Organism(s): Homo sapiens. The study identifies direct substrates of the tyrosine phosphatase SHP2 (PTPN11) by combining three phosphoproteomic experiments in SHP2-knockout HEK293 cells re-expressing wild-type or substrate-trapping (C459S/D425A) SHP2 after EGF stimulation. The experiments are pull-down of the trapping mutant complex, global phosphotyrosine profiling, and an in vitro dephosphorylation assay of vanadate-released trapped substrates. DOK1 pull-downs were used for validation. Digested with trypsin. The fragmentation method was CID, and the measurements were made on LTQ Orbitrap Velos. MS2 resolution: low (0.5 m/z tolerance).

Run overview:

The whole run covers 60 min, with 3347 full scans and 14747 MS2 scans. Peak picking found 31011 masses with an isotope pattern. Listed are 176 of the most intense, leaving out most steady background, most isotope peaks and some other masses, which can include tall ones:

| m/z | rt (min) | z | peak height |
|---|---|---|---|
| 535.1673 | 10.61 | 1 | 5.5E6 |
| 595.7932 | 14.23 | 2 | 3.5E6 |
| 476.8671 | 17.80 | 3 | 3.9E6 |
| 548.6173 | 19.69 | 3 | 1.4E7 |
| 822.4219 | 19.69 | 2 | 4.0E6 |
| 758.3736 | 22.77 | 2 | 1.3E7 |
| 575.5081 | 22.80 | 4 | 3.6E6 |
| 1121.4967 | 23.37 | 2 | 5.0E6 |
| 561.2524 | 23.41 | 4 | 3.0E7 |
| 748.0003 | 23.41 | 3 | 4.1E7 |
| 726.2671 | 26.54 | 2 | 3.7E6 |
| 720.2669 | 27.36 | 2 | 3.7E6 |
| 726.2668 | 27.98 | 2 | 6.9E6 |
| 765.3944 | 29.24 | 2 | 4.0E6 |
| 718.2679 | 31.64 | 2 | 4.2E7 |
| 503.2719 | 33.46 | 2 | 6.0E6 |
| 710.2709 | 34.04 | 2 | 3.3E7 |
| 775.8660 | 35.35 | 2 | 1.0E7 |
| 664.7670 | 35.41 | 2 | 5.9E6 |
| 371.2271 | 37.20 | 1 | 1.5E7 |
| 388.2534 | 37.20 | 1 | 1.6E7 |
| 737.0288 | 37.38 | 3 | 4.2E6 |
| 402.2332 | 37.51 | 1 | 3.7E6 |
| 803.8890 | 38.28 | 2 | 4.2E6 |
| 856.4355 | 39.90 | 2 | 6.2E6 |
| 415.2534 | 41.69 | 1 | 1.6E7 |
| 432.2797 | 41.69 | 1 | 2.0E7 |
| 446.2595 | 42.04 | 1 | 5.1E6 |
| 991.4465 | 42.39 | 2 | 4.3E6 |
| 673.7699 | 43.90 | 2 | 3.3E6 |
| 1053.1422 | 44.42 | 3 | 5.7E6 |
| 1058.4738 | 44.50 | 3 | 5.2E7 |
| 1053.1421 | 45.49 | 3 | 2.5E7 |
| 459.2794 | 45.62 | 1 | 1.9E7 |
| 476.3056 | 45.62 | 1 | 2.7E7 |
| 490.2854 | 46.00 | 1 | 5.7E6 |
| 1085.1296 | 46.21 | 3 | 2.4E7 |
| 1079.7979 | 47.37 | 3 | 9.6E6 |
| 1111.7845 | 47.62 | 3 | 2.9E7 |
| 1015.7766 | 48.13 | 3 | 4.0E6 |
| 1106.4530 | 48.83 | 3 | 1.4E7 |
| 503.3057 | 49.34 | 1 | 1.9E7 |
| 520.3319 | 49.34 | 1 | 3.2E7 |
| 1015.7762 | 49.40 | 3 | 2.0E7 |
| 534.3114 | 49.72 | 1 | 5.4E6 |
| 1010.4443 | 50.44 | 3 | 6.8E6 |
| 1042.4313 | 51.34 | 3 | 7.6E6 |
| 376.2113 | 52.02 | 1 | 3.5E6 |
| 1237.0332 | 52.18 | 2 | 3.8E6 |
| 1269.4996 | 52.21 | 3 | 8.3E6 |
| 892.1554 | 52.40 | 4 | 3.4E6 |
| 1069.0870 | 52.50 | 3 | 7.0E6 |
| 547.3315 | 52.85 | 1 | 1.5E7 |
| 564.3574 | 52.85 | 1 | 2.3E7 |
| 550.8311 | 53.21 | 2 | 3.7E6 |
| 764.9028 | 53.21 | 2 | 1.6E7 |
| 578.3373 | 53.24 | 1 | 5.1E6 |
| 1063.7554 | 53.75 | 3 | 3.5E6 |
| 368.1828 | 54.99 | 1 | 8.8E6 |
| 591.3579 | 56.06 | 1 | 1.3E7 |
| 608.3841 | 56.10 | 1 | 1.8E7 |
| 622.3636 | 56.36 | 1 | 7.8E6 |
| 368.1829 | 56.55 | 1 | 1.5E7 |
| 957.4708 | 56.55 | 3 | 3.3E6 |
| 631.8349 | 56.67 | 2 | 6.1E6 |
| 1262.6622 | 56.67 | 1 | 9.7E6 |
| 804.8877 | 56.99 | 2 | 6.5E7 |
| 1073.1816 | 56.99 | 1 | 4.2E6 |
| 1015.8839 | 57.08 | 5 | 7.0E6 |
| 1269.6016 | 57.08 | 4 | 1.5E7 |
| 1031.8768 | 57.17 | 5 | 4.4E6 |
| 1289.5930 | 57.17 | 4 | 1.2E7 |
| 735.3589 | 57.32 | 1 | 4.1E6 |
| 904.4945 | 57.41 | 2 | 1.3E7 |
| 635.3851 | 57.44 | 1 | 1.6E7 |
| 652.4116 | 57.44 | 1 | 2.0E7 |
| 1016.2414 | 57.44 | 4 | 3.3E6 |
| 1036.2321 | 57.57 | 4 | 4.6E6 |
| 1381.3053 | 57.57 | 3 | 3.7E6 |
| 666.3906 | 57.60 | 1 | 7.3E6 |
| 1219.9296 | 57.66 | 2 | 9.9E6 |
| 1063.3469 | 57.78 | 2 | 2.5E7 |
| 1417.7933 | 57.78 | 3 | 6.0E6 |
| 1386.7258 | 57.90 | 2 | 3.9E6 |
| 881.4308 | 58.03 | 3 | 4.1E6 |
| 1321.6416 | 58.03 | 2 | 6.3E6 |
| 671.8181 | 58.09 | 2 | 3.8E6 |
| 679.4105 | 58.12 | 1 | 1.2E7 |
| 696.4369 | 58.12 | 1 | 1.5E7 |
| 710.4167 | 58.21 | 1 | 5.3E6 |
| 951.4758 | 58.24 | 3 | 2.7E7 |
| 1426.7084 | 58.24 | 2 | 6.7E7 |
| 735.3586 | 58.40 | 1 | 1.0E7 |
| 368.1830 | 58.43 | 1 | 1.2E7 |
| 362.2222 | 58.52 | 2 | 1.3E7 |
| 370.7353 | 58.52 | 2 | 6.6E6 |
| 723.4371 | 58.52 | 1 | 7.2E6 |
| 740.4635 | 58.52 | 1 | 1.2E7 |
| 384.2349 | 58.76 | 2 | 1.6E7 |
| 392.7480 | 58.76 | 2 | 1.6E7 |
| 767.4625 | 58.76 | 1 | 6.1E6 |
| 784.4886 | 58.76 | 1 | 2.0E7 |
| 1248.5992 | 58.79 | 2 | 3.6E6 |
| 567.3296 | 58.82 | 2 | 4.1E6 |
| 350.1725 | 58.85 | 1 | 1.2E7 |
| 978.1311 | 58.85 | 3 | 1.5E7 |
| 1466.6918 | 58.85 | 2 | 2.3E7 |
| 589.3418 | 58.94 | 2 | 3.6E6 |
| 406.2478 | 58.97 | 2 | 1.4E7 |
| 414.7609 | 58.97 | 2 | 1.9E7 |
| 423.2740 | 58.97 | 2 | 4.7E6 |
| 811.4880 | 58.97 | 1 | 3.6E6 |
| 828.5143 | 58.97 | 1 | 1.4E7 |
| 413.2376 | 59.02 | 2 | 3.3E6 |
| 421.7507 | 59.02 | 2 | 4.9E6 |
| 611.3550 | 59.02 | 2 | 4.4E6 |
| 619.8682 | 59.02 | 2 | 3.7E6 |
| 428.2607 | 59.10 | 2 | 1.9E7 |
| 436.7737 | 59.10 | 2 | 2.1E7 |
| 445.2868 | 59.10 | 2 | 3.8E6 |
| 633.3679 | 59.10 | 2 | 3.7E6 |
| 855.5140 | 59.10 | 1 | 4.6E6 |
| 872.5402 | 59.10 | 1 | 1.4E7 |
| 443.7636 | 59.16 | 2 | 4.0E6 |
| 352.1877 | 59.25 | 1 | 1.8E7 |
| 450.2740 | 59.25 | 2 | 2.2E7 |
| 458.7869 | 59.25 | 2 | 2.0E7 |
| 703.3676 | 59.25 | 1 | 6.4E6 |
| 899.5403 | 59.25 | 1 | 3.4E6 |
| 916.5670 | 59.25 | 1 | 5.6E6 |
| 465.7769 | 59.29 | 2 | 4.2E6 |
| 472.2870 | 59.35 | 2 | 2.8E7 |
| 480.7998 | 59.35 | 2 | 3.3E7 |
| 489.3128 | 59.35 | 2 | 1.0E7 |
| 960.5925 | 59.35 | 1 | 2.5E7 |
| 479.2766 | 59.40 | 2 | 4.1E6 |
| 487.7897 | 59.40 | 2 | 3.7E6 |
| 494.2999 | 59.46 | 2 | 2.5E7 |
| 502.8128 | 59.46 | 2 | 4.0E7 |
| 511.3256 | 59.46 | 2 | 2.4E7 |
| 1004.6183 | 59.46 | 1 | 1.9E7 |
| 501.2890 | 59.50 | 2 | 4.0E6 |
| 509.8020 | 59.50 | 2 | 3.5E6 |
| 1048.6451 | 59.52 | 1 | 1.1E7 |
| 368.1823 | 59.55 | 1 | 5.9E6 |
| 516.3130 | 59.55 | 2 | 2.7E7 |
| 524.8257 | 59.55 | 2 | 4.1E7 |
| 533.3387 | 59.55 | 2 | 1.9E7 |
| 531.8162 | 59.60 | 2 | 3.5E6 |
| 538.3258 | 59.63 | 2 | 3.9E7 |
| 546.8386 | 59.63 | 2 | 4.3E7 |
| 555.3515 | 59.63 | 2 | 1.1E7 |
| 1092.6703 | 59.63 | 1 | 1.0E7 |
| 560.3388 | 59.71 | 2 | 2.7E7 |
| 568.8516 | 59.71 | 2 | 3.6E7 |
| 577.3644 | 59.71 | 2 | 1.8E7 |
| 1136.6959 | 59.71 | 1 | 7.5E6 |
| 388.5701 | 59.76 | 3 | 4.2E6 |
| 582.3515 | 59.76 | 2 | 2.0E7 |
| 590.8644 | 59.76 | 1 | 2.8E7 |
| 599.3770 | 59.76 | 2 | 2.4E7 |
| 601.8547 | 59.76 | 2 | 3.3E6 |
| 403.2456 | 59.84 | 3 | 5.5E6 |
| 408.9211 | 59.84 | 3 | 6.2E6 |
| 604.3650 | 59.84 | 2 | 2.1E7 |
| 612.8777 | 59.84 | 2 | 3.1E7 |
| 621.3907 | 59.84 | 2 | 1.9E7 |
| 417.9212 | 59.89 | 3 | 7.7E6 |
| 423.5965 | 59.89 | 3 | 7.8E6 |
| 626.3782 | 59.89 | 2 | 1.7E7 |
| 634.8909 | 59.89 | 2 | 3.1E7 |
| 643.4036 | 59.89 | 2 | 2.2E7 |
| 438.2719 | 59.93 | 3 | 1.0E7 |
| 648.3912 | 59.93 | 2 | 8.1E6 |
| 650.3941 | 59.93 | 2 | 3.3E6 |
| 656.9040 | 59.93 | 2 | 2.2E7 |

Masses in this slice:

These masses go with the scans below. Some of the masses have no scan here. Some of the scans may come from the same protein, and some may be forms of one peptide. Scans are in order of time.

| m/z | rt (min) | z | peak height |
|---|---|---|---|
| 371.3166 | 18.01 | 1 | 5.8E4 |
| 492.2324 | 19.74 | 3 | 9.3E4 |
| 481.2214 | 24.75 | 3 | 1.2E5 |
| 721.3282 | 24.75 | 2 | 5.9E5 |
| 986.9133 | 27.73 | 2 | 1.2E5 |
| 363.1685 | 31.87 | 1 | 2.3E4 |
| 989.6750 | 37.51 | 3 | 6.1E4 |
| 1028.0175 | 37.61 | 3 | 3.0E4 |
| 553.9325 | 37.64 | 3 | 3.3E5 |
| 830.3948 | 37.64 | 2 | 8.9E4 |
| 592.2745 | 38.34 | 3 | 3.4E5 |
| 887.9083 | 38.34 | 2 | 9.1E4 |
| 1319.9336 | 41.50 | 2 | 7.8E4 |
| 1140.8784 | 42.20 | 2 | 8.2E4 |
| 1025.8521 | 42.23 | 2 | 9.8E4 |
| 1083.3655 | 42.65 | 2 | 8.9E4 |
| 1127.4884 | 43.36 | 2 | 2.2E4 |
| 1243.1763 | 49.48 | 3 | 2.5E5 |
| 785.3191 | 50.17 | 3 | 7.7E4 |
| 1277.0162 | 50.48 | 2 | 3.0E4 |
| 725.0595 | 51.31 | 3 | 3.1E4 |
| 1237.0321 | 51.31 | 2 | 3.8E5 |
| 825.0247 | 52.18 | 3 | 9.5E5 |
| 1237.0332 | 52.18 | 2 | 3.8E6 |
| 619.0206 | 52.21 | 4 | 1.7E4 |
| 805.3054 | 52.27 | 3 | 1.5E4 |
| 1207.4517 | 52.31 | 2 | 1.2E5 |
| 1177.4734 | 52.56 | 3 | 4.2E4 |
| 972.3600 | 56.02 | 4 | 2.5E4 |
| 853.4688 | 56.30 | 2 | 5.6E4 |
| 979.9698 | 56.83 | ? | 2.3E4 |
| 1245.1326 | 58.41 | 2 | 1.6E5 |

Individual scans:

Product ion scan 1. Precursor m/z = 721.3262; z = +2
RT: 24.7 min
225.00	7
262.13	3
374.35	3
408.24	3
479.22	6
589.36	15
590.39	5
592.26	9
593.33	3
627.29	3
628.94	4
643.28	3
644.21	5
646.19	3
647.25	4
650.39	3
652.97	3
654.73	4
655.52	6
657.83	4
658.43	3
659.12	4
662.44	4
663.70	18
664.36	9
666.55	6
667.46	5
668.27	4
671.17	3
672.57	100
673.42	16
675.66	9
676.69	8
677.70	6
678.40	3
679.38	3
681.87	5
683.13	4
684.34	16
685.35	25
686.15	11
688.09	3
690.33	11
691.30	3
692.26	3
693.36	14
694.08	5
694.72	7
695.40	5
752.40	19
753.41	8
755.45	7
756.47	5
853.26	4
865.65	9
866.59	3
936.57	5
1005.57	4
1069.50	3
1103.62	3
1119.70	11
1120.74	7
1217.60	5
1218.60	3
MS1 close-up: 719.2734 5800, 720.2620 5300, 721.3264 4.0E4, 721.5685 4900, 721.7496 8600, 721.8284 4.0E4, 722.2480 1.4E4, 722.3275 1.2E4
Plausible peptides: {"SHNS[Phospho]ALYSQVQK": "high, 99%"}
Protein: Docking protein 1 (DOK1, Q99704)
Peak identities:
  672.57 precursor-H3PO4++
  752.40 y6
  589.36 y5
  1119.70 y10-H3PO4
  690.33 b6
  592.26 b6-H3PO4
  865.65 y7
  753.41 y6 isotope
  1120.74 y10-H3PO4 isotope
  755.45 b7-H3PO4
  225.00 b2
  479.22 b5-H3PO4
  1217.60 y10
  936.57 y8
  590.39 y5 isotope
  628.94 y11-H3PO4++
  1005.57 y9-H3PO4
  853.26 b7
  691.30 b6 isotope
  1218.60 y10 isotope
  866.59 y7 isotope
  408.24 b4-H3PO4
  1103.62 y9
  593.33 b6-H3PO4 isotope
  374.35 y3
  1069.50 b10-H3PO4

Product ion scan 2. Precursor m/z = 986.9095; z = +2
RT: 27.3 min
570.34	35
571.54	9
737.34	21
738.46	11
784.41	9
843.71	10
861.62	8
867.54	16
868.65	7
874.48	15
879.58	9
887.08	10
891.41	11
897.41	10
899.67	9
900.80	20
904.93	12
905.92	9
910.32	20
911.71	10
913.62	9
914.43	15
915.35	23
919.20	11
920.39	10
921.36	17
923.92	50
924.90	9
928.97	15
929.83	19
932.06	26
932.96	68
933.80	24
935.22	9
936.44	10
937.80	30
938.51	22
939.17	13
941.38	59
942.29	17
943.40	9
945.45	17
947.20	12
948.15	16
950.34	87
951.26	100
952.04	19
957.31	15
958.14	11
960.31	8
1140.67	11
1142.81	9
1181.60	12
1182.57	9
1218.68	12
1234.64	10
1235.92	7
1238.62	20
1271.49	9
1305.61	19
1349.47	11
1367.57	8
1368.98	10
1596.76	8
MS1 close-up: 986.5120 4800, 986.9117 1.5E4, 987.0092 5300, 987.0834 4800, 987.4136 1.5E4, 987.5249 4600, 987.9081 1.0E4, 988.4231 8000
Plausible peptides: {"AQENYEGSEEVS[Phospho]PPQTK": "high, 99%"}
Protein: Ubiquitin carboxyl-terminal hydrolase 9X (USP9X, Q93008)
Peak identities:
  951.26 y16++
  570.34 y5
  737.34 y6
  1238.62 y11
  1305.61 b12-H3PO4
  867.54 y8-H3PO4
  1181.60 y10
  1140.67 y11-H3PO4
  571.54 y5 isotope
  1182.57 y10 isotope
  1367.57 y12
  868.65 y8-H3PO4 isotope

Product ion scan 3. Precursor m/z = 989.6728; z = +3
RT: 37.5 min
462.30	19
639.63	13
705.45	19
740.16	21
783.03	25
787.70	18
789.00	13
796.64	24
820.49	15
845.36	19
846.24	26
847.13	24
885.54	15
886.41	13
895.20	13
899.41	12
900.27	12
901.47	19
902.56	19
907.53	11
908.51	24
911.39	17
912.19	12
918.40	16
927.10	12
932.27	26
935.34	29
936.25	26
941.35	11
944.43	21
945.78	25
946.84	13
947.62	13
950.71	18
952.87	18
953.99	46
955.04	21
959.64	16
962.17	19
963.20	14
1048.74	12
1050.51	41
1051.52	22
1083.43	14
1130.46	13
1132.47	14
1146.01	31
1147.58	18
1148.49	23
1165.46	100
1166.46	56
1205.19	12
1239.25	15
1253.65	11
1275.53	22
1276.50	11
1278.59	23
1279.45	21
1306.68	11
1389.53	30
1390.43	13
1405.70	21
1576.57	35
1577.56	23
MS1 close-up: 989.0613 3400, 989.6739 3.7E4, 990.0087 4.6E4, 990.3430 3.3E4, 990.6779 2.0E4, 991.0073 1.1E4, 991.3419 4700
Plausible peptides: {"M[Oxidation]ES[Phospho]EGGADDSAEEGDLLDDDDNEDRGD": "medium, 65%", "M[Oxidation]ESEGGADDS[Phospho]AEEGDLLDDDDNEDRGD": "very low, 25%"}
The peaks do not settle the modification site.
Protein: Heterogeneous nuclear ribonucleoproteins C1/C2 (HNRNPC, P07910)
Peak identities (best match):
  1165.46 y10
  1166.46 y10 isotope
  1050.51 y9
  1576.57 b15
  935.34 y8
  796.64 b16-H3PO4++
  1278.59 y11
  1577.56 b15 isotope
  1148.49 y10-NH3
  1051.52 y9 isotope
  1275.53 b12
  1279.45 y11 isotope
  740.16 b15-H3PO4++ or b7-H2O
  462.30 y4
  845.36 b16++ or a8
  705.45 y6
  911.39 y16++
  959.64 b18++
  918.40 y8-NH3
  820.49 y7
  789.00 b15++
  1276.50 b12 isotope
  1253.65 b23++ or y24-H2O++

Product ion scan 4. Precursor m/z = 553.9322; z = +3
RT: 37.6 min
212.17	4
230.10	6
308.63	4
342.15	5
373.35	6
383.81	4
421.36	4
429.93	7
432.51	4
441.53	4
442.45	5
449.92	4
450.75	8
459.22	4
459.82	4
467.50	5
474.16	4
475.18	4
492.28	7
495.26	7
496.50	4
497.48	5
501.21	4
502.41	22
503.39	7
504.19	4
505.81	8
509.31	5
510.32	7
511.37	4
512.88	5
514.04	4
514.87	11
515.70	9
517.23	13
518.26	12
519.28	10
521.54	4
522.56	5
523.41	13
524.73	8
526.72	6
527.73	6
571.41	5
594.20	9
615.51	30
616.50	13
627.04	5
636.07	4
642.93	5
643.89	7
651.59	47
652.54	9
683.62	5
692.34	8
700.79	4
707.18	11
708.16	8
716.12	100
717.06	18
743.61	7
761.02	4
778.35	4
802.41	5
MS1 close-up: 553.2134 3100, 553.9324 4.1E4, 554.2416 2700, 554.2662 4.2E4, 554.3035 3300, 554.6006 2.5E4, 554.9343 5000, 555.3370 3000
Plausible peptides: {"DNEDRGDDQLELIK": "high, 99%"}
Protein: Heterogeneous nuclear ribonucleoproteins C1/C2 (HNRNPC, P07910)
Peak identities:
  716.12 y12++
  651.59 y11++
  615.51 y5
  502.41 y4
  523.41 b9++
  616.50 y5 isotope
  707.18 y12-H2O++
  594.20 y10++
  743.61 y6
  503.39 y4 isotope
  373.35 y3
  230.10 b2
  802.41 b7
  474.16 b4

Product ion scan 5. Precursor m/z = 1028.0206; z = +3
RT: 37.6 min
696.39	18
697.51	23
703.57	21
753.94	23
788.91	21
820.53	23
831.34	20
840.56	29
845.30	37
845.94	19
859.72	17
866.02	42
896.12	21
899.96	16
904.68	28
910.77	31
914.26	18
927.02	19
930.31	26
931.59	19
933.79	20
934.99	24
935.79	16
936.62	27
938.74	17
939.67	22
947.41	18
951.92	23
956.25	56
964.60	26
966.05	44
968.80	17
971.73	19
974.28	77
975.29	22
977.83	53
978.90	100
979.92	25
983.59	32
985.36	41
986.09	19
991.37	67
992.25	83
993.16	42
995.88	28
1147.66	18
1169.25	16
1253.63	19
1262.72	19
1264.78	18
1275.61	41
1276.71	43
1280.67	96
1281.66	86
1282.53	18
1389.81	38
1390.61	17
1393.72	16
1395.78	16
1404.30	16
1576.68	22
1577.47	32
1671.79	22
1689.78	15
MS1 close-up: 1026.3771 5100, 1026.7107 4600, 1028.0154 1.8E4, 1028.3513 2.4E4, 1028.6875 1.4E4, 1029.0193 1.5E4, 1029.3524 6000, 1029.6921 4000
Plausible peptides: {"M[Oxidation]ES[Phospho]EGGADDSAEEGDLLDDDDNEDRGDD": "low, 45%", "M[Oxidation]ESEGGADDS[Phospho]AEEGDLLDDDDNEDRGDD": "very low, 25%"}
The peaks do not settle the modification site.
Protein: Heterogeneous nuclear ribonucleoproteins C1/C2 (HNRNPC, P07910), if the peptide is right
Peak identities (best match):
  1280.67 y11
  1281.66 y11 isotope
  1275.61 b12
  845.30 b16++
  904.68 y16++
  820.53 y7
  697.51 y12++
  753.94 y13++
  788.91 b15++
  1253.63 b23++
  968.80 y17++
  1393.72 y12
  1404.30 b13

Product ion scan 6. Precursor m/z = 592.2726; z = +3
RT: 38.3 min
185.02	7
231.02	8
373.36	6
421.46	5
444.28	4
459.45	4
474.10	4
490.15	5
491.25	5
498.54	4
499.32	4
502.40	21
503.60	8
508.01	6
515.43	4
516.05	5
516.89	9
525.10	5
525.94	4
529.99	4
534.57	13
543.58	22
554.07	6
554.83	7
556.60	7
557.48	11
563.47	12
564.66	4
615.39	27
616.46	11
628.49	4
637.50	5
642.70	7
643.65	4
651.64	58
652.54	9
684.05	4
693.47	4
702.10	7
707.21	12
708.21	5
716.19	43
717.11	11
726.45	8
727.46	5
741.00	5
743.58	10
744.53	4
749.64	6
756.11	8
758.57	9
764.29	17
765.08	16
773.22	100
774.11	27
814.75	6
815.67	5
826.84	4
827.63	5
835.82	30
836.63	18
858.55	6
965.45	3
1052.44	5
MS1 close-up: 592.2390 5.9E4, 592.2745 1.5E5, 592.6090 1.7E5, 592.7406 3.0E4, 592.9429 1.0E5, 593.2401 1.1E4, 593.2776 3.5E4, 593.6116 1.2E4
Relative to scan 4, the neutral mass is about 115.02 Da heavier. Recurring here: that scan's y4, y5, y6, y11++ and y12++.
Plausible peptides: {"DDNEDRGDDQLELIK": "high, 99%"}
Protein: Heterogeneous nuclear ribonucleoproteins C1/C2 (HNRNPC, P07910)
Peak identities:
  773.22 y13++
  651.64 y11++
  716.19 y12++
  615.39 y5
  502.40 y4
  616.46 y5 isotope
  743.58 y6
  758.57 b13++
  516.89 b9++
  726.45 y6-NH3
  503.60 y4 isotope
  231.02 b2
  858.55 y7
  637.50 b11++
  744.53 y6 isotope
  474.10 b4

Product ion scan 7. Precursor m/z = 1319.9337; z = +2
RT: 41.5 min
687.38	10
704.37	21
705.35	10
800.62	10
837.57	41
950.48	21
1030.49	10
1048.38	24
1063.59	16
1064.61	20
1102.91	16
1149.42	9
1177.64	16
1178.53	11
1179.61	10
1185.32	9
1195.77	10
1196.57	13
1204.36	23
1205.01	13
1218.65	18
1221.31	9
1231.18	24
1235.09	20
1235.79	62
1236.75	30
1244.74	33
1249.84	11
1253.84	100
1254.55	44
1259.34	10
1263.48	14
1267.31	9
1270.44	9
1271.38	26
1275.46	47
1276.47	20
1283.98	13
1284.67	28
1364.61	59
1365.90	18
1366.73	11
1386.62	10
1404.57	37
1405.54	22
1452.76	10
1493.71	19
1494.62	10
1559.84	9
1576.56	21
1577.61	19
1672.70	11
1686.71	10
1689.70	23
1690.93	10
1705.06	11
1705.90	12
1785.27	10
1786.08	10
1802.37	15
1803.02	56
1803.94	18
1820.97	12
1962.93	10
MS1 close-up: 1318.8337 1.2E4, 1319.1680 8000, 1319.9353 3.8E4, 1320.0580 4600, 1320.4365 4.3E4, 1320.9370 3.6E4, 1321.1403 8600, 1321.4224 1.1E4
Plausible peptides: {"M[Oxidation]ES[Phospho]EGGADDSAEEGDLLDDDDNED": "low, 60%", "M[Oxidation]ESEGGADDS[Phospho]AEEGDLLDDDDNED": "very low, 30%"}
The peaks do not settle the modification site.
Protein: Heterogeneous nuclear ribonucleoproteins C1/C2 (HNRNPC, P07910)
Peak identities (best match):
  1235.79 y11
  1364.61 y12
  1275.46 b12
  837.57 y7
  1404.57 b13
  1236.75 y11 isotope
  1271.38 precursor-H3PO4++
  1689.70 b16
  1405.54 b13 isotope
  1576.56 b15
  704.37 y6-H2O
  950.48 y8
  1276.47 b12 isotope
  1493.71 y13
  1577.61 b15 isotope
  1218.65 y11-NH3
  1063.59 y9
  1178.53 y10
  687.38 b6
  1386.62 b13-H2O
  1179.61 y10 isotope
  1494.62 y13 isotope

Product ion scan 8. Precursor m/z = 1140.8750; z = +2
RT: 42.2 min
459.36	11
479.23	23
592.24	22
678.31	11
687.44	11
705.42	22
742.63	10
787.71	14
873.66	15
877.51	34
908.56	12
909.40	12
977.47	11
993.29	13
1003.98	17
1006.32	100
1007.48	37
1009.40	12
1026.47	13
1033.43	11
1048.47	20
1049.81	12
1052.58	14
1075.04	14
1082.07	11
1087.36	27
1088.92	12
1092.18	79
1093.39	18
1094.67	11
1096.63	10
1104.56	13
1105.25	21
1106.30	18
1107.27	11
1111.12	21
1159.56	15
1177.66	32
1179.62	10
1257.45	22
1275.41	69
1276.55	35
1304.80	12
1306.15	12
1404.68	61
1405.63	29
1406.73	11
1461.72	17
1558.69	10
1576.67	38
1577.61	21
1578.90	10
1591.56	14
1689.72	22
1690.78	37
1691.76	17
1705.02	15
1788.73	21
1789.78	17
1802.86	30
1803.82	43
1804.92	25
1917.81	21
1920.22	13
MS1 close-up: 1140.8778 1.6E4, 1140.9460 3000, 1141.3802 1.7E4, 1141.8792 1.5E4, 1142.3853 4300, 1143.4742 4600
Plausible peptides: {"M[Oxidation]ESEGGADDS[Phospho]AEEGDLLDDDD": "medium, 70%", "M[Oxidation]ES[Phospho]EGGADDSAEEGDLLDDDD": "very low, 30%"}
The peaks do not settle the modification site.
Protein: Heterogeneous nuclear ribonucleoproteins C1/C2 (HNRNPC, P07910)
Peak identities (best match):
  1092.18 precursor-H3PO4++
  1275.41 b12
  1404.68 b13
  1576.67 b15 or y15-H3PO4
  1690.78 y17-H3PO4
  1276.55 b12 isotope
  877.51 y8
  1177.66 b12-H3PO4
  1802.86 b17
  1405.63 b13 isotope
  479.23 y4
  592.24 y5
  1257.45 b12-H2O
  705.42 y6
  1689.72 b16
  1788.73 y17
  1917.81 y18 or b18
  1048.47 b11-H3PO4
  1461.72 b14
  1789.78 y17 isotope
  1691.76 y17-H3PO4 isotope
  908.56 b9
  678.31 b7
  687.44 y6-H2O
  977.47 b10-H3PO4
  1558.69 b15-H2O

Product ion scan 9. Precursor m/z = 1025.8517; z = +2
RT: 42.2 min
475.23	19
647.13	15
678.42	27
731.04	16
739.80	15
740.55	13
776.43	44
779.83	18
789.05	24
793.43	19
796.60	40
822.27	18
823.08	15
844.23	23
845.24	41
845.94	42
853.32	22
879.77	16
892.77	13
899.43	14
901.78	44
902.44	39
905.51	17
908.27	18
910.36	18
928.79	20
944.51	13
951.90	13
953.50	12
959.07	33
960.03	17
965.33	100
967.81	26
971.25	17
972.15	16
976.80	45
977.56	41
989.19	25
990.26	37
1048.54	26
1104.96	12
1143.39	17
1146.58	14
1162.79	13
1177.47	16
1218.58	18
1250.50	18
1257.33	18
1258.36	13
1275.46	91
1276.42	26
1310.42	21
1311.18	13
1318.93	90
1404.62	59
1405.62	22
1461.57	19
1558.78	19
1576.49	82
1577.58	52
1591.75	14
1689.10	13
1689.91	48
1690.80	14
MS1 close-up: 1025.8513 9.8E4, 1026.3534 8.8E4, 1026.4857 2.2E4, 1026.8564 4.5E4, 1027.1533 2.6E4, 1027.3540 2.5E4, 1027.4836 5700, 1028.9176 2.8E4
Plausible peptides: {"M[Oxidation]ESEGGADDS[Phospho]AEEGDLLDD": "high, 98%"}
Protein: Heterogeneous nuclear ribonucleoproteins C1/C2 (HNRNPC, P07910)
Peak identities:
  1275.46 b12
  1576.49 b15
  1404.62 b13
  1577.58 b15 isotope
  1689.91 b16
  776.43 y7
  678.42 b7
  1276.42 b12 isotope
  1048.54 b11-H3PO4
  1405.62 b13 isotope
  1558.78 y15
  793.43 b8
  475.23 b4-H2O or y4
  1461.57 b14
  908.27 b9
  1143.39 y10
  905.51 y8
  1177.47 b12-H3PO4
  1146.58 b11
  1690.80 b16 isotope
  1591.75 b16-H3PO4

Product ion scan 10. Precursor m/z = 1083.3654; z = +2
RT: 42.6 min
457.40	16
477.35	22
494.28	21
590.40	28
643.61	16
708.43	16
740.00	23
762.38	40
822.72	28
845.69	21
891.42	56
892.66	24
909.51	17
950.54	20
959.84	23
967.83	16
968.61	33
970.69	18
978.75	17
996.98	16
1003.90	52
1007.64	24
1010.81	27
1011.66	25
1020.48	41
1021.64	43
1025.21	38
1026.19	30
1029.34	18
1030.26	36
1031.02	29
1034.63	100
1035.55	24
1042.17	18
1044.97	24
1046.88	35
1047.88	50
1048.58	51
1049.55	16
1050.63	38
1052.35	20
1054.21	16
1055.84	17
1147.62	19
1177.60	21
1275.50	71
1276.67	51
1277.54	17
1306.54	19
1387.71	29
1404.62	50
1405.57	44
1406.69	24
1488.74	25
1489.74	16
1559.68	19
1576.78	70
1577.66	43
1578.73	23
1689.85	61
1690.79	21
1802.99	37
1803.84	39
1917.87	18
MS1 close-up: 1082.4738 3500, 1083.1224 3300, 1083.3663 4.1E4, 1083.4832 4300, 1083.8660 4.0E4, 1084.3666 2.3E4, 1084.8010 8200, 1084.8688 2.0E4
Against scan 9, this peptide measures about 115.03 Da heavier. The peaks in common include that scan's b12, b13, b15 and b16. Shifted by that mass: that scan's y7 to 891.42 (y8 here), y8 to 1020.48 (y9 here).
Plausible peptides: {"M[Oxidation]ES[Phospho]EGGADDSAEEGDLLDDD": "medium, 65%", "M[Oxidation]ESEGGADDS[Phospho]AEEGDLLDDD": "very low, 25%"}
The peaks do not settle the modification site.
Protein: Heterogeneous nuclear ribonucleoproteins C1/C2 (HNRNPC, P07910)
Peak identities (best match):
  1034.63 precursor-H3PO4++
  1275.50 b12
  1576.78 b15
  1689.85 b16
  891.42 y8
  1276.67 b12 isotope
  1048.58 b11-H3PO4
  1404.62 b13
  1405.57 b13 isotope
  1577.66 b15 isotope
  1020.48 y9
  762.38 y7
  1803.84 b17 isotope
  1802.99 b17
  590.40 y5
  477.35 y4
  1690.79 b16 isotope
  1177.60 b12-H3PO4
  1306.54 b13-H3PO4
  1917.87 b18
  1049.55 b11-H3PO4 isotope

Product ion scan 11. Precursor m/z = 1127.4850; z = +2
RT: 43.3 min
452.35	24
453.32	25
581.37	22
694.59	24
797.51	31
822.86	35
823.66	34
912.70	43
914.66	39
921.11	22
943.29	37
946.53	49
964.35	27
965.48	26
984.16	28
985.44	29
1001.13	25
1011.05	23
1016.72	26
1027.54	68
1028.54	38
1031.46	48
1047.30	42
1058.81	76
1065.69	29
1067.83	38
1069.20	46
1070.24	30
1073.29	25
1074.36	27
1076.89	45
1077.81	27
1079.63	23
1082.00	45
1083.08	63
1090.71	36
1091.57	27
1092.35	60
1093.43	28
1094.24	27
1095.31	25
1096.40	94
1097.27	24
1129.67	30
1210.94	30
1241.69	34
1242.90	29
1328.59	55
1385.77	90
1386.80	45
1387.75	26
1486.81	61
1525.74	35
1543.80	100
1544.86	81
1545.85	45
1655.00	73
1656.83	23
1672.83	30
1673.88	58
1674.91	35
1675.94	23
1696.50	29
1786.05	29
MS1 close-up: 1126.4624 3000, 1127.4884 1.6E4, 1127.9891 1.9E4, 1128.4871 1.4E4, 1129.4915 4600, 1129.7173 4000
Plausible peptides: {"NGILAIEGTGSDVDDDM[Oxidation]SGDEK": "high, 99%"}
Protein: Ubiquitin carboxyl-terminal hydrolase 9X (USP9X, Q93008)
Peak identities:
  1543.80 y15
  1385.77 y13
  1544.86 y15 isotope
  1027.54 y9
  1486.81 y14
  1328.59 y12
  1386.80 y13 isotope
  912.70 y8
  1028.54 y9 isotope
  1241.69 y11
  797.51 y7
  1672.83 y16
  1786.05 y17
  694.59 b7-NH3
  452.35 b5-NH3

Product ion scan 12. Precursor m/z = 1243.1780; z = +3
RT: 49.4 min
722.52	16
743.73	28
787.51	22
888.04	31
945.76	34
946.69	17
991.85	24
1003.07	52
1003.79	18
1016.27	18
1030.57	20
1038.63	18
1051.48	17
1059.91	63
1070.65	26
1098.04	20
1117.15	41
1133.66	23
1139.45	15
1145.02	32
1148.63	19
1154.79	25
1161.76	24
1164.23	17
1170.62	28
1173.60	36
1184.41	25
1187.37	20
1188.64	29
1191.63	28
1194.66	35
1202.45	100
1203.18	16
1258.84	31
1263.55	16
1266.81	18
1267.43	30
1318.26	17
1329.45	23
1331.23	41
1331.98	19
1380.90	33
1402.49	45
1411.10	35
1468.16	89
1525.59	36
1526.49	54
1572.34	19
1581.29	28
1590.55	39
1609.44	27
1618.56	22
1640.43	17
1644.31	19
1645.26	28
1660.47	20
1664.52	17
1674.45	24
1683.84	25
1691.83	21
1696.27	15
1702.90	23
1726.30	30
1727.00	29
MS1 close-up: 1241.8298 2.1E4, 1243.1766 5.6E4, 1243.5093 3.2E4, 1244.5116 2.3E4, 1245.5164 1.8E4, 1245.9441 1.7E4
Plausible peptides: {"M[Oxidation]ESEGGADDSAEEGDLLDDDDN[Deamidated]EDRGDDQLELIK": "low, 60%", "M[Oxidation]ESEGGADDSAEEGDLLDDDDNEDRGDDQ[Deamidated]LELIK": "very low, 10%"}
The peaks do not settle the modification site.
Protein: Heterogeneous nuclear ribonucleoproteins C1/C2 (HNRNPC, P07910), if the peptide is right
Peak identities (best match):
  1202.45 y21++
  1468.16 y26++
  1059.91 y18++
  1525.59 y27++
  1411.10 y25++
  1726.30 y32++
  1267.43 y22++
  1609.44 b16 or y30-H2O++
  1618.56 y30++
  1030.57 y9
  1003.79 y17++

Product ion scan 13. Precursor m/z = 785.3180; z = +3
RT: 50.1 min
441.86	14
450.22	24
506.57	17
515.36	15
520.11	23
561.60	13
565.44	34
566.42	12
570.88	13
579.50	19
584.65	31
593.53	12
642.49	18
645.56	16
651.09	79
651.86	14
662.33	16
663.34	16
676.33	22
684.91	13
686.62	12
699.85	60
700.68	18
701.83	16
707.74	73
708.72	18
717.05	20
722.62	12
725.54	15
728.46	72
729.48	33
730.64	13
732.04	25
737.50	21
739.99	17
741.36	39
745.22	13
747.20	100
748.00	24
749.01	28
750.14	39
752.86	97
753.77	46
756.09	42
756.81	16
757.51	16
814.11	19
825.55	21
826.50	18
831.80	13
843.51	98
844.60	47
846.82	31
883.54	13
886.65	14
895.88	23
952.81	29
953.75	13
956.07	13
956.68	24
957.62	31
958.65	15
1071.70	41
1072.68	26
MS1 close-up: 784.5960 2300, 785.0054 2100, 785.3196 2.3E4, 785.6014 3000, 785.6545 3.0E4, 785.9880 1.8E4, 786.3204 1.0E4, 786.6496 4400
Plausible peptides: {"RSAAEM[Oxidation]YGS[Phospho]SFDLDYDFQR": "medium, 65%", "RSAAEM[Oxidation]YGSS[Phospho]FDLDYDFQR": "very low, 25%", "RSAAEM[Oxidation]Y[Phospho]GSSFDLDYDFQR": "very low, 5%"}
The peaks do not settle the modification site.
Protein: a variant or close relative of Heterogeneous nuclear ribonucleoproteins C1/C2 (HNRNPC, P07910)
Peak identities (best match):
  843.51 y6
  752.86 precursor-H3PO4+++
  651.09 b12-H3PO4++
  707.74 b13-H3PO4++
  728.46 y5
  699.85 b12++
  844.60 y6 isotope
  1071.70 y8
  565.44 y4
  729.48 y5 isotope
  846.82 y13++ or b15-H3PO4++
  1072.68 y8 isotope
  956.68 y7
  450.22 y3
  520.11 b10-H3PO4++
  825.55 b7 or y6-H2O
  814.11 b14++
  642.49 b11++
  662.33 b6
  515.36 b5
  441.86 b8++
  593.53 b11-H3PO4++
  566.42 y4 isotope

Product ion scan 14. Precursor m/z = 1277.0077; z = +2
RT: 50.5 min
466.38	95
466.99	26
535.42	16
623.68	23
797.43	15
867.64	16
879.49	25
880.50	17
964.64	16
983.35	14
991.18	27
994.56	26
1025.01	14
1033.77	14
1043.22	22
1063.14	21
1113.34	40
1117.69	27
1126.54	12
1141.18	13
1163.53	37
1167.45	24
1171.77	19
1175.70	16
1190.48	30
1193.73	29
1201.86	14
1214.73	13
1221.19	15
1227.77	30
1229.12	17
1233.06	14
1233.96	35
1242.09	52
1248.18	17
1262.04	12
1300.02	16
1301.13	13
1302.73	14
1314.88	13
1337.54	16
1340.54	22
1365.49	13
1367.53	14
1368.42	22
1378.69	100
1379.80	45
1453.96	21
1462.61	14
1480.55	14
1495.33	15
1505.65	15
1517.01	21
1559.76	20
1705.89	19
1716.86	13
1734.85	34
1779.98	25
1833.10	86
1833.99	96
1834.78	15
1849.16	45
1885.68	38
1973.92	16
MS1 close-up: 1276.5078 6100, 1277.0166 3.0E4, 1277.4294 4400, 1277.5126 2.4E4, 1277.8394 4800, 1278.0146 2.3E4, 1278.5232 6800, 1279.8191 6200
Plausible peptides: {"EEGYELPY[Phospho]NPATDDY[Phospho]AVPPPR": "medium, 80%"}
Protein: Docking protein 1 (DOK1, Q99704), if the peptide is right
Peak identities:
  1378.69 y12
  466.38 y4
  1379.80 y12 isotope
  994.56 y8
  879.49 y7
  1559.76 b13
  880.50 y7 isotope
  964.64 y16-H2O++

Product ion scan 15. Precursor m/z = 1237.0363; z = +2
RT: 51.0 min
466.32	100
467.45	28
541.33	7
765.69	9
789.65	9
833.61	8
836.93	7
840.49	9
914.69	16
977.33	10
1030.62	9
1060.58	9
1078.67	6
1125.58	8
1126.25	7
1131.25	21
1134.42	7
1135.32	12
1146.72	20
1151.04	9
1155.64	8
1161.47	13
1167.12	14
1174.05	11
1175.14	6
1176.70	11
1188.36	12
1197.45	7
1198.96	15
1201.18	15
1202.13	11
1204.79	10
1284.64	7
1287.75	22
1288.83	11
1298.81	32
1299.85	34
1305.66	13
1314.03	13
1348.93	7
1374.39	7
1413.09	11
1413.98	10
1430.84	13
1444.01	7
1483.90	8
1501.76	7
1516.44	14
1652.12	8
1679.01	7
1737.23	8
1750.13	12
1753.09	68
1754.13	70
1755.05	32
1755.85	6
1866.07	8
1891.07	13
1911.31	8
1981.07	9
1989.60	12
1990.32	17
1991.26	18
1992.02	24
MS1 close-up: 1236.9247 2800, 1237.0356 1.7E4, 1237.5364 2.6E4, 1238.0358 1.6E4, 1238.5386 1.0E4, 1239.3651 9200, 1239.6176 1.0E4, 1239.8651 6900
Plausible peptides: {"EEGYELPY[Phospho]NPATDDYAVPPPR": "medium, 75%", "EEGY[Phospho]ELPYNPATDDYAVPPPR": "very low, 10%"}
The peaks do not settle the modification site.
Protein: Docking protein 1 (DOK1, Q99704)
Peak identities (best match):
  466.32 y4
  1754.13 y15 isotope
  1753.09 y15
  1298.81 y12
  467.45 y4 isotope
  914.69 y8
  1866.07 y16

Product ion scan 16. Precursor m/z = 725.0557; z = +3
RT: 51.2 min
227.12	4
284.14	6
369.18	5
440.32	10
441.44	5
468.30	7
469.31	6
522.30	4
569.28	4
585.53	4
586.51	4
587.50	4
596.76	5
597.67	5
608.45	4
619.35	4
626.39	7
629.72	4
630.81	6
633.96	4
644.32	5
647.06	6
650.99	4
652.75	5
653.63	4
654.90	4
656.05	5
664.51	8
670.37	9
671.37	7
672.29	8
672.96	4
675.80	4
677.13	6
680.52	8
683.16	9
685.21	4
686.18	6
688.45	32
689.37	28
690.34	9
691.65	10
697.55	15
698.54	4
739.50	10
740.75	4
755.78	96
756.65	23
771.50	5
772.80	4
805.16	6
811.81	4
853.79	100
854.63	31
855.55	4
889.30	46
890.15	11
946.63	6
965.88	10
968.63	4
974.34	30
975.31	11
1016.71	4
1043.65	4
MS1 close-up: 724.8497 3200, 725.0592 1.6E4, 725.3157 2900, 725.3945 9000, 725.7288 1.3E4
Plausible peptides: {"PEGLAPVPPQGLYDLPREPK": "high, 99%"}
Protein: Docking protein 1 (DOK1, Q99704)
Peak identities:
  853.79 y15++
  755.78 y13++
  889.30 y16++
  974.34 y18++
  440.32 a5
  739.50 y6
  965.88 b18++
  664.51 b7
  468.30 b5
  626.39 y5
  805.16 y14++
  284.14 b3
  1043.65 b11
  522.30 b11++
  227.12 b2
  608.45 y5-H2O

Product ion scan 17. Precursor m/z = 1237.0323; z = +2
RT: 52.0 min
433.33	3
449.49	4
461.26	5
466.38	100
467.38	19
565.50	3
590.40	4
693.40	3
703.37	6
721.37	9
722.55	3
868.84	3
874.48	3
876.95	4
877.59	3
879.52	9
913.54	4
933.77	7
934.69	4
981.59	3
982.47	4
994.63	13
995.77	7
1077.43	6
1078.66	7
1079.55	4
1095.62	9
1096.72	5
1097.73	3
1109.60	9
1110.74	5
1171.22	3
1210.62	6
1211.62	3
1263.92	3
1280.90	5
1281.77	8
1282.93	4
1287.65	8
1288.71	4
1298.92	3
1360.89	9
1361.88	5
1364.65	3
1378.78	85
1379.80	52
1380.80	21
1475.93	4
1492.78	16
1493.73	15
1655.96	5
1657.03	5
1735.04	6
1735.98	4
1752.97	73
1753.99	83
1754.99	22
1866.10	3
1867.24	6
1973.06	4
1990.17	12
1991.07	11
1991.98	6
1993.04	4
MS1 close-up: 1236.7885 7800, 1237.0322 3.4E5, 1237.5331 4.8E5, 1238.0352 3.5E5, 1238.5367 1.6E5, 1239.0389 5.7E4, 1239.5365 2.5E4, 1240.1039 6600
Plausible peptides: {"EEGYELPYNPATDDY[Phospho]AVPPPR": "high, 99%"}
Protein: Docking protein 1 (DOK1, Q99704)
Peak identities:
  466.38 y4
  1378.78 y12
  1753.99 y15 isotope
  1752.97 y15
  1379.80 y12 isotope
  467.38 y4 isotope
  1492.78 y13
  1493.73 y13 isotope
  994.63 y8
  721.37 b6
  1109.60 y9
  1095.62 b9
  879.52 y7
  1281.77 y11
  933.77 y16++
  1078.66 b9-NH3
  995.77 y8 isotope
  703.37 b6-H2O
  1210.62 y10
  1657.03 y14 isotope
  1096.72 b9 isotope
  1655.96 y14
  1110.74 y9 isotope
  461.26 b4-H2O
  876.95 y15++
  1079.55 b9-NH3 isotope
  590.40 b5-H2O
  1282.93 y11 isotope
  722.55 b6 isotope
  693.40 a6
  1364.65 b12
  981.59 b8
  1866.10 y16
  1211.62 y10 isotope
  565.50 y5

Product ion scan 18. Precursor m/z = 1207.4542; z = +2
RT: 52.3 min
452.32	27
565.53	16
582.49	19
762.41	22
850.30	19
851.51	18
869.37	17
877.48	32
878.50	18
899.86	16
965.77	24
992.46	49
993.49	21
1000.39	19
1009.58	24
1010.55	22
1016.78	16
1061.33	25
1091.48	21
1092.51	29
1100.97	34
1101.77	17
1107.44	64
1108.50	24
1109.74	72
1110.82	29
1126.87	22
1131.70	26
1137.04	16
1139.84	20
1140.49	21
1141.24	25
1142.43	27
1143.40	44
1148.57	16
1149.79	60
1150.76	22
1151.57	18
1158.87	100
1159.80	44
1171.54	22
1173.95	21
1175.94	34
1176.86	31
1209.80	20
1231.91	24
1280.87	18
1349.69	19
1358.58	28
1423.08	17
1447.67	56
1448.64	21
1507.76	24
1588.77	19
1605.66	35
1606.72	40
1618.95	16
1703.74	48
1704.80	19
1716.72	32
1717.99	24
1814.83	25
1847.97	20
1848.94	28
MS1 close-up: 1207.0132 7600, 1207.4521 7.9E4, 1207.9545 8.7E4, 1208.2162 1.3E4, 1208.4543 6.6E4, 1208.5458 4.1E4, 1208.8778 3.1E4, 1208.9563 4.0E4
Plausible peptides: {"NGILAIEGTGS[Phospho]DVDDDM[Oxidation]S[Phospho]GDEK": "fairly high, 90%", "NGILAIEGT[Phospho]GSDVDDDM[Oxidation]S[Phospho]GDEK": "very low, 10%"}
The peaks do not settle the modification site.
Protein: Ubiquitin carboxyl-terminal hydrolase 9X (USP9X, Q93008)
Peak identities (best match):
  1158.87 precursor-H3PO4++
  1107.44 y9
  1447.67 y13-H3PO4
  992.46 y8
  1703.74 y15
  1606.72 y15-H3PO4 isotope
  1605.66 y15-H3PO4
  877.48 y7
  1848.94 y17-H3PO4 isotope
  452.32 b5-NH3
  1009.58 y9-H3PO4
  762.41 y6
  993.49 y8 isotope
  1448.64 y13-H3PO4 isotope
  1209.80 b13-H3PO4
  1847.97 y17-H3PO4
  1704.80 y15 isotope
  582.49 b6
  878.50 y7 isotope
  565.53 b6-NH3
  1016.78 y19-H3PO4++

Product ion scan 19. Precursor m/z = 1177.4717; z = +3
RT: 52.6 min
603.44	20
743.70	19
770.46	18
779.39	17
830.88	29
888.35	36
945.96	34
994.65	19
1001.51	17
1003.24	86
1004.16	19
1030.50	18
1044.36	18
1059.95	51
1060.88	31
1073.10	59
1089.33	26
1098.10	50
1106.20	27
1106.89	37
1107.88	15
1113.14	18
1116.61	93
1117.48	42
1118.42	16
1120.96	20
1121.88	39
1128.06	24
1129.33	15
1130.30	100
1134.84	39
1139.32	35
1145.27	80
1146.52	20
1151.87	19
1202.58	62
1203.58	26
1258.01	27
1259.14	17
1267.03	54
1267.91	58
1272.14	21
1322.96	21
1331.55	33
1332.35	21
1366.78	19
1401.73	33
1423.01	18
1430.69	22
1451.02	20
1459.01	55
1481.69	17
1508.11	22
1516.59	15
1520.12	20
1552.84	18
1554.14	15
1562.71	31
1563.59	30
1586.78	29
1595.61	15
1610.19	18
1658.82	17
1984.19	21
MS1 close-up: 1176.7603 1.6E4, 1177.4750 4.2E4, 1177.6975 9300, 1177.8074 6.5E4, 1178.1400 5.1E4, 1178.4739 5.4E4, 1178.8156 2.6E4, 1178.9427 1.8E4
Plausible peptides: {"S[Phospho]EGGADDSAEEGDLLDDDDNEDRGDDQLELIK": "medium, 65%", "SEGGADDS[Phospho]AEEGDLLDDDDNEDRGDDQLELIK": "very low, 25%"}
The peaks do not settle the modification site.
Protein: Heterogeneous nuclear ribonucleoproteins C1/C2 (HNRNPC, P07910)
Peak identities (best match):
  1003.24 y17++
  1145.27 precursor-H3PO4+++
  1459.01 b27++
  1267.03 y22++
  1059.95 y18++ or y29+++
  1121.88 y31+++
  1331.55 y23++
  1430.69 y12
  743.70 y6
  1366.78 y24++
  1030.50 y9

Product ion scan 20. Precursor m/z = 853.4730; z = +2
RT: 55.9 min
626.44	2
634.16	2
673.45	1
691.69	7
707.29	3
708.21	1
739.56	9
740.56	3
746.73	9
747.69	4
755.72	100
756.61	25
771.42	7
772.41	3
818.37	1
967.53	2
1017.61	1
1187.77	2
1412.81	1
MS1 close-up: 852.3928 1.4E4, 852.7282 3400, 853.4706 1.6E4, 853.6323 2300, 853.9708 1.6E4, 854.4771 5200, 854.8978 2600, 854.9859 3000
Relative to scan 16, this peptide measures about 467.21 Da lighter. The peaks in common include scan 16's y5, y6 and y13++.
Plausible peptides: {"PVPPQGLYDLPREPK": "fairly high, 90%"}
Protein: Docking protein 1 (DOK1, Q99704)
Peak identities:
  755.72 y13++
  739.56 y6
  746.73 y13-H2O++
  740.56 y6 isotope
  707.29 y12++
  626.44 y5
  967.53 b9
  1017.61 y8
  1412.81 y12

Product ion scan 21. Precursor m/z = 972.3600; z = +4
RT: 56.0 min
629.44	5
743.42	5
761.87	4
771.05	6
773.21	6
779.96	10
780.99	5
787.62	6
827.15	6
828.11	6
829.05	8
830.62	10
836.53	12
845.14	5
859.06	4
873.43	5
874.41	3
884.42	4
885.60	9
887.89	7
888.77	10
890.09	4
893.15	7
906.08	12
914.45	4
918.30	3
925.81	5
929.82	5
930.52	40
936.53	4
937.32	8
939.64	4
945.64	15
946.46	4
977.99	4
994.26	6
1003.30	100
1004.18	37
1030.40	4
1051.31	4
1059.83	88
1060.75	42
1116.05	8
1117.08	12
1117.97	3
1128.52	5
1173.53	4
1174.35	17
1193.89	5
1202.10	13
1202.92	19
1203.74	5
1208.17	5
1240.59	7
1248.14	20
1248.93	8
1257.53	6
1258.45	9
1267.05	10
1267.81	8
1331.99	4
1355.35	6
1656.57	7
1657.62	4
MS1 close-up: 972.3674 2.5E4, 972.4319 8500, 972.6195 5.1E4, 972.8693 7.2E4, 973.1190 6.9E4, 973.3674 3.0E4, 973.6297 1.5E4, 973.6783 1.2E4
Plausible peptides: {"M[Oxidation]ES[Phospho]EGGADDS[Phospho]AEEGDLLDDDDNEDRGDDQLELIK": "fairly high, 90%"}
Protein: Heterogeneous nuclear ribonucleoproteins C1/C2 (HNRNPC, P07910)
Peak identities:
  1003.30 y17++
  1059.83 y18++
  945.64 y16++
  1202.10 y21++
  836.53 b16-H3PO4++
  1267.05 y22++
  779.96 b15-H3PO4++
  830.62 y14++
  885.60 b16++
  1656.57 b15
  1355.35 b12
  743.42 y6
  1173.53 y20++
  1030.40 y9

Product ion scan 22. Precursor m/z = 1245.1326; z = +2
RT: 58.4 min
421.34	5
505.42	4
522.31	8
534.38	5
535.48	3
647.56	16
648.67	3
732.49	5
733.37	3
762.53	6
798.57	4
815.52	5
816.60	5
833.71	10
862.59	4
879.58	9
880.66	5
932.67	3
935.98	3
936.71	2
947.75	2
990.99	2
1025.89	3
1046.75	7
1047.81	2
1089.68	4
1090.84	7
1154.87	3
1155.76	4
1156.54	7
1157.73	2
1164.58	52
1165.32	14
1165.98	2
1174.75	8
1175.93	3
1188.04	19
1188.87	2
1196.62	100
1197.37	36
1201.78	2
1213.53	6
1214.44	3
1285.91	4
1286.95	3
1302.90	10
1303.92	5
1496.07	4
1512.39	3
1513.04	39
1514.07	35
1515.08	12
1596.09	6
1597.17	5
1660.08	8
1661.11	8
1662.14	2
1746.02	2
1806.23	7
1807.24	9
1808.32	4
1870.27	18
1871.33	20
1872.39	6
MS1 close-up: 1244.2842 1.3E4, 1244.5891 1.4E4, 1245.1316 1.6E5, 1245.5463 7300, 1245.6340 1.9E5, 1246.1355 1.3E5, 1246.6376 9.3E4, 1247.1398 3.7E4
Plausible peptides: {"PNLS[Phospho]QPIM[Oxidation]PIQQNVADILFVR": "high, 99%"}
Protein: Ubiquitin carboxyl-terminal hydrolase 9X (USP9X, Q93008)
Peak identities:
  1196.62 precursor-H3PO4++
  1513.04 y13
  1514.07 y13 isotope
  1871.33 y16 isotope
  1188.04 y20-H2O++
  1870.27 y16
  647.56 y5
  833.71 y7
  1302.90 y11
  879.58 b8-H3PO4
  1174.75 y10
  1660.08 y14
  1661.11 y14 isotope
  522.31 b5-H3PO4
  1090.84 y19-H3PO4++
  1046.75 y9
  762.53 y6
  880.66 b8-H3PO4 isotope
  534.38 y4
  1303.92 y11 isotope
  421.34 y3
  732.49 b7-H3PO4
  1089.68 b10-H3PO4
  1496.07 y13-NH3
  1285.91 y11-NH3
  1175.93 y10 isotope
  932.67 y8
  648.67 y5 isotope
  733.37 b7-H3PO4 isotope
  1286.95 y11-NH3 isotope
  1047.81 y9 isotope

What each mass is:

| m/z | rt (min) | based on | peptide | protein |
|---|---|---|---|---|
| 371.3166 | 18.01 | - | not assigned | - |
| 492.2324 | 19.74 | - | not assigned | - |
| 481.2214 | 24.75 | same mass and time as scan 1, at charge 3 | SHNS[Phospho]ALYSQVQK | DOK1 |
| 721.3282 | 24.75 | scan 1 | SHNS[Phospho]ALYSQVQK | DOK1 |
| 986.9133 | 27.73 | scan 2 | AQENYEGSEEVS[Phospho]PPQTK | USP9X |
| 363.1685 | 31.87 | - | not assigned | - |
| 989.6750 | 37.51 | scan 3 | M[Oxidation]ES[Phospho]EGGADDSAEEGDLLDDDDNEDRGD (site uncertain) | HNRNPC |
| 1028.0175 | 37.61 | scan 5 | M[Oxidation]ES[Phospho]EGGADDSAEEGDLLDDDDNEDRGDD (only a guess) | HNRNPC, if the peptide is right |
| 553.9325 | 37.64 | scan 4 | DNEDRGDDQLELIK | HNRNPC |
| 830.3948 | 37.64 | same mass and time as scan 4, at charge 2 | DNEDRGDDQLELIK | HNRNPC |
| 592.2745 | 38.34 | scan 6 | DDNEDRGDDQLELIK | HNRNPC |
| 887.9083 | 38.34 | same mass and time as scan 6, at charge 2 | DDNEDRGDDQLELIK | HNRNPC |
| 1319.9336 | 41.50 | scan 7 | M[Oxidation]ES[Phospho]EGGADDSAEEGDLLDDDDNED (site uncertain) | HNRNPC |
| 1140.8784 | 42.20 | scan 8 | M[Oxidation]ESEGGADDS[Phospho]AEEGDLLDDDD (site uncertain) | HNRNPC |
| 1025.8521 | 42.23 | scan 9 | M[Oxidation]ESEGGADDS[Phospho]AEEGDLLDD | HNRNPC |
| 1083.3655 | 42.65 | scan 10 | M[Oxidation]ES[Phospho]EGGADDSAEEGDLLDDD (site uncertain) | HNRNPC |
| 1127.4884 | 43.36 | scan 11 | NGILAIEGTGSDVDDDM[Oxidation]SGDEK | USP9X |
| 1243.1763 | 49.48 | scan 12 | M[Oxidation]ESEGGADDSAEEGDLLDDDDN[Deamidated]EDRGDDQLELIK (uncertain) | HNRNPC, if the peptide is right |
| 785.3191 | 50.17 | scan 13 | RSAAEM[Oxidation]YGS[Phospho]SFDLDYDFQR (site uncertain) | a variant or close relative of HNRNPC |
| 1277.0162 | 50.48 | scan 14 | EEGYELPY[Phospho]NPATDDY[Phospho]AVPPPR (uncertain) | DOK1, if the peptide is right |
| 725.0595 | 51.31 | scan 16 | PEGLAPVPPQGLYDLPREPK | DOK1 |
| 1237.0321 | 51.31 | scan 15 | EEGYELPY[Phospho]NPATDDYAVPPPR (site uncertain) | DOK1 |
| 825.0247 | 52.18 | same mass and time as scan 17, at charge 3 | EEGYELPYNPATDDY[Phospho]AVPPPR | DOK1 |
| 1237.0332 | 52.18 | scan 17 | EEGYELPYNPATDDY[Phospho]AVPPPR | DOK1 |
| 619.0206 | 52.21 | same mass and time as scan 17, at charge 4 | EEGYELPYNPATDDY[Phospho]AVPPPR | DOK1 |
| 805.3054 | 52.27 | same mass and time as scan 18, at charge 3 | NGILAIEGTGS[Phospho]DVDDDM[Oxidation]S[Phospho]GDEK (site uncertain) | USP9X |
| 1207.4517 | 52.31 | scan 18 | NGILAIEGTGS[Phospho]DVDDDM[Oxidation]S[Phospho]GDEK (site uncertain) | USP9X |
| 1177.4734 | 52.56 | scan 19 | S[Phospho]EGGADDSAEEGDLLDDDDNEDRGDDQLELIK (site uncertain) | HNRNPC |
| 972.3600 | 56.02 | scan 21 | M[Oxidation]ES[Phospho]EGGADDS[Phospho]AEEGDLLDDDDNEDRGDDQLELIK | HNRNPC |
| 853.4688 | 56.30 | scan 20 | PVPPQGLYDLPREPK | DOK1 |
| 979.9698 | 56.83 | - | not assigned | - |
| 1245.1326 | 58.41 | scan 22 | PNLS[Phospho]QPIM[Oxidation]PIQQNVADILFVR | USP9X |

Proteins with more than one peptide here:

- Scans 1, 15, 16, 17 and 20: 4 peptides of Docking protein 1 (DOK1, Q99704). These scans cover residues 365-384, 395-415 and 443-454 of its 481 residues. Scan 14 may belong here too.
- Scans 2, 11, 18 and 22: 3 peptides of Ubiquitin carboxyl-terminal hydrolase 9X (USP9X, Q93008). These scans cover residues 1583-1604, 2262-2282 and 2536-2552 of its 2554 residues.
- Scans 3, 4, 6, 7, 8, 9, 10, 13, 19 and 21: 10 peptides of Heterogeneous nuclear ribonucleoproteins C1/C2 (HNRNPC, P07910) or of its close relatives. Scans 5 and 12 may belong here too.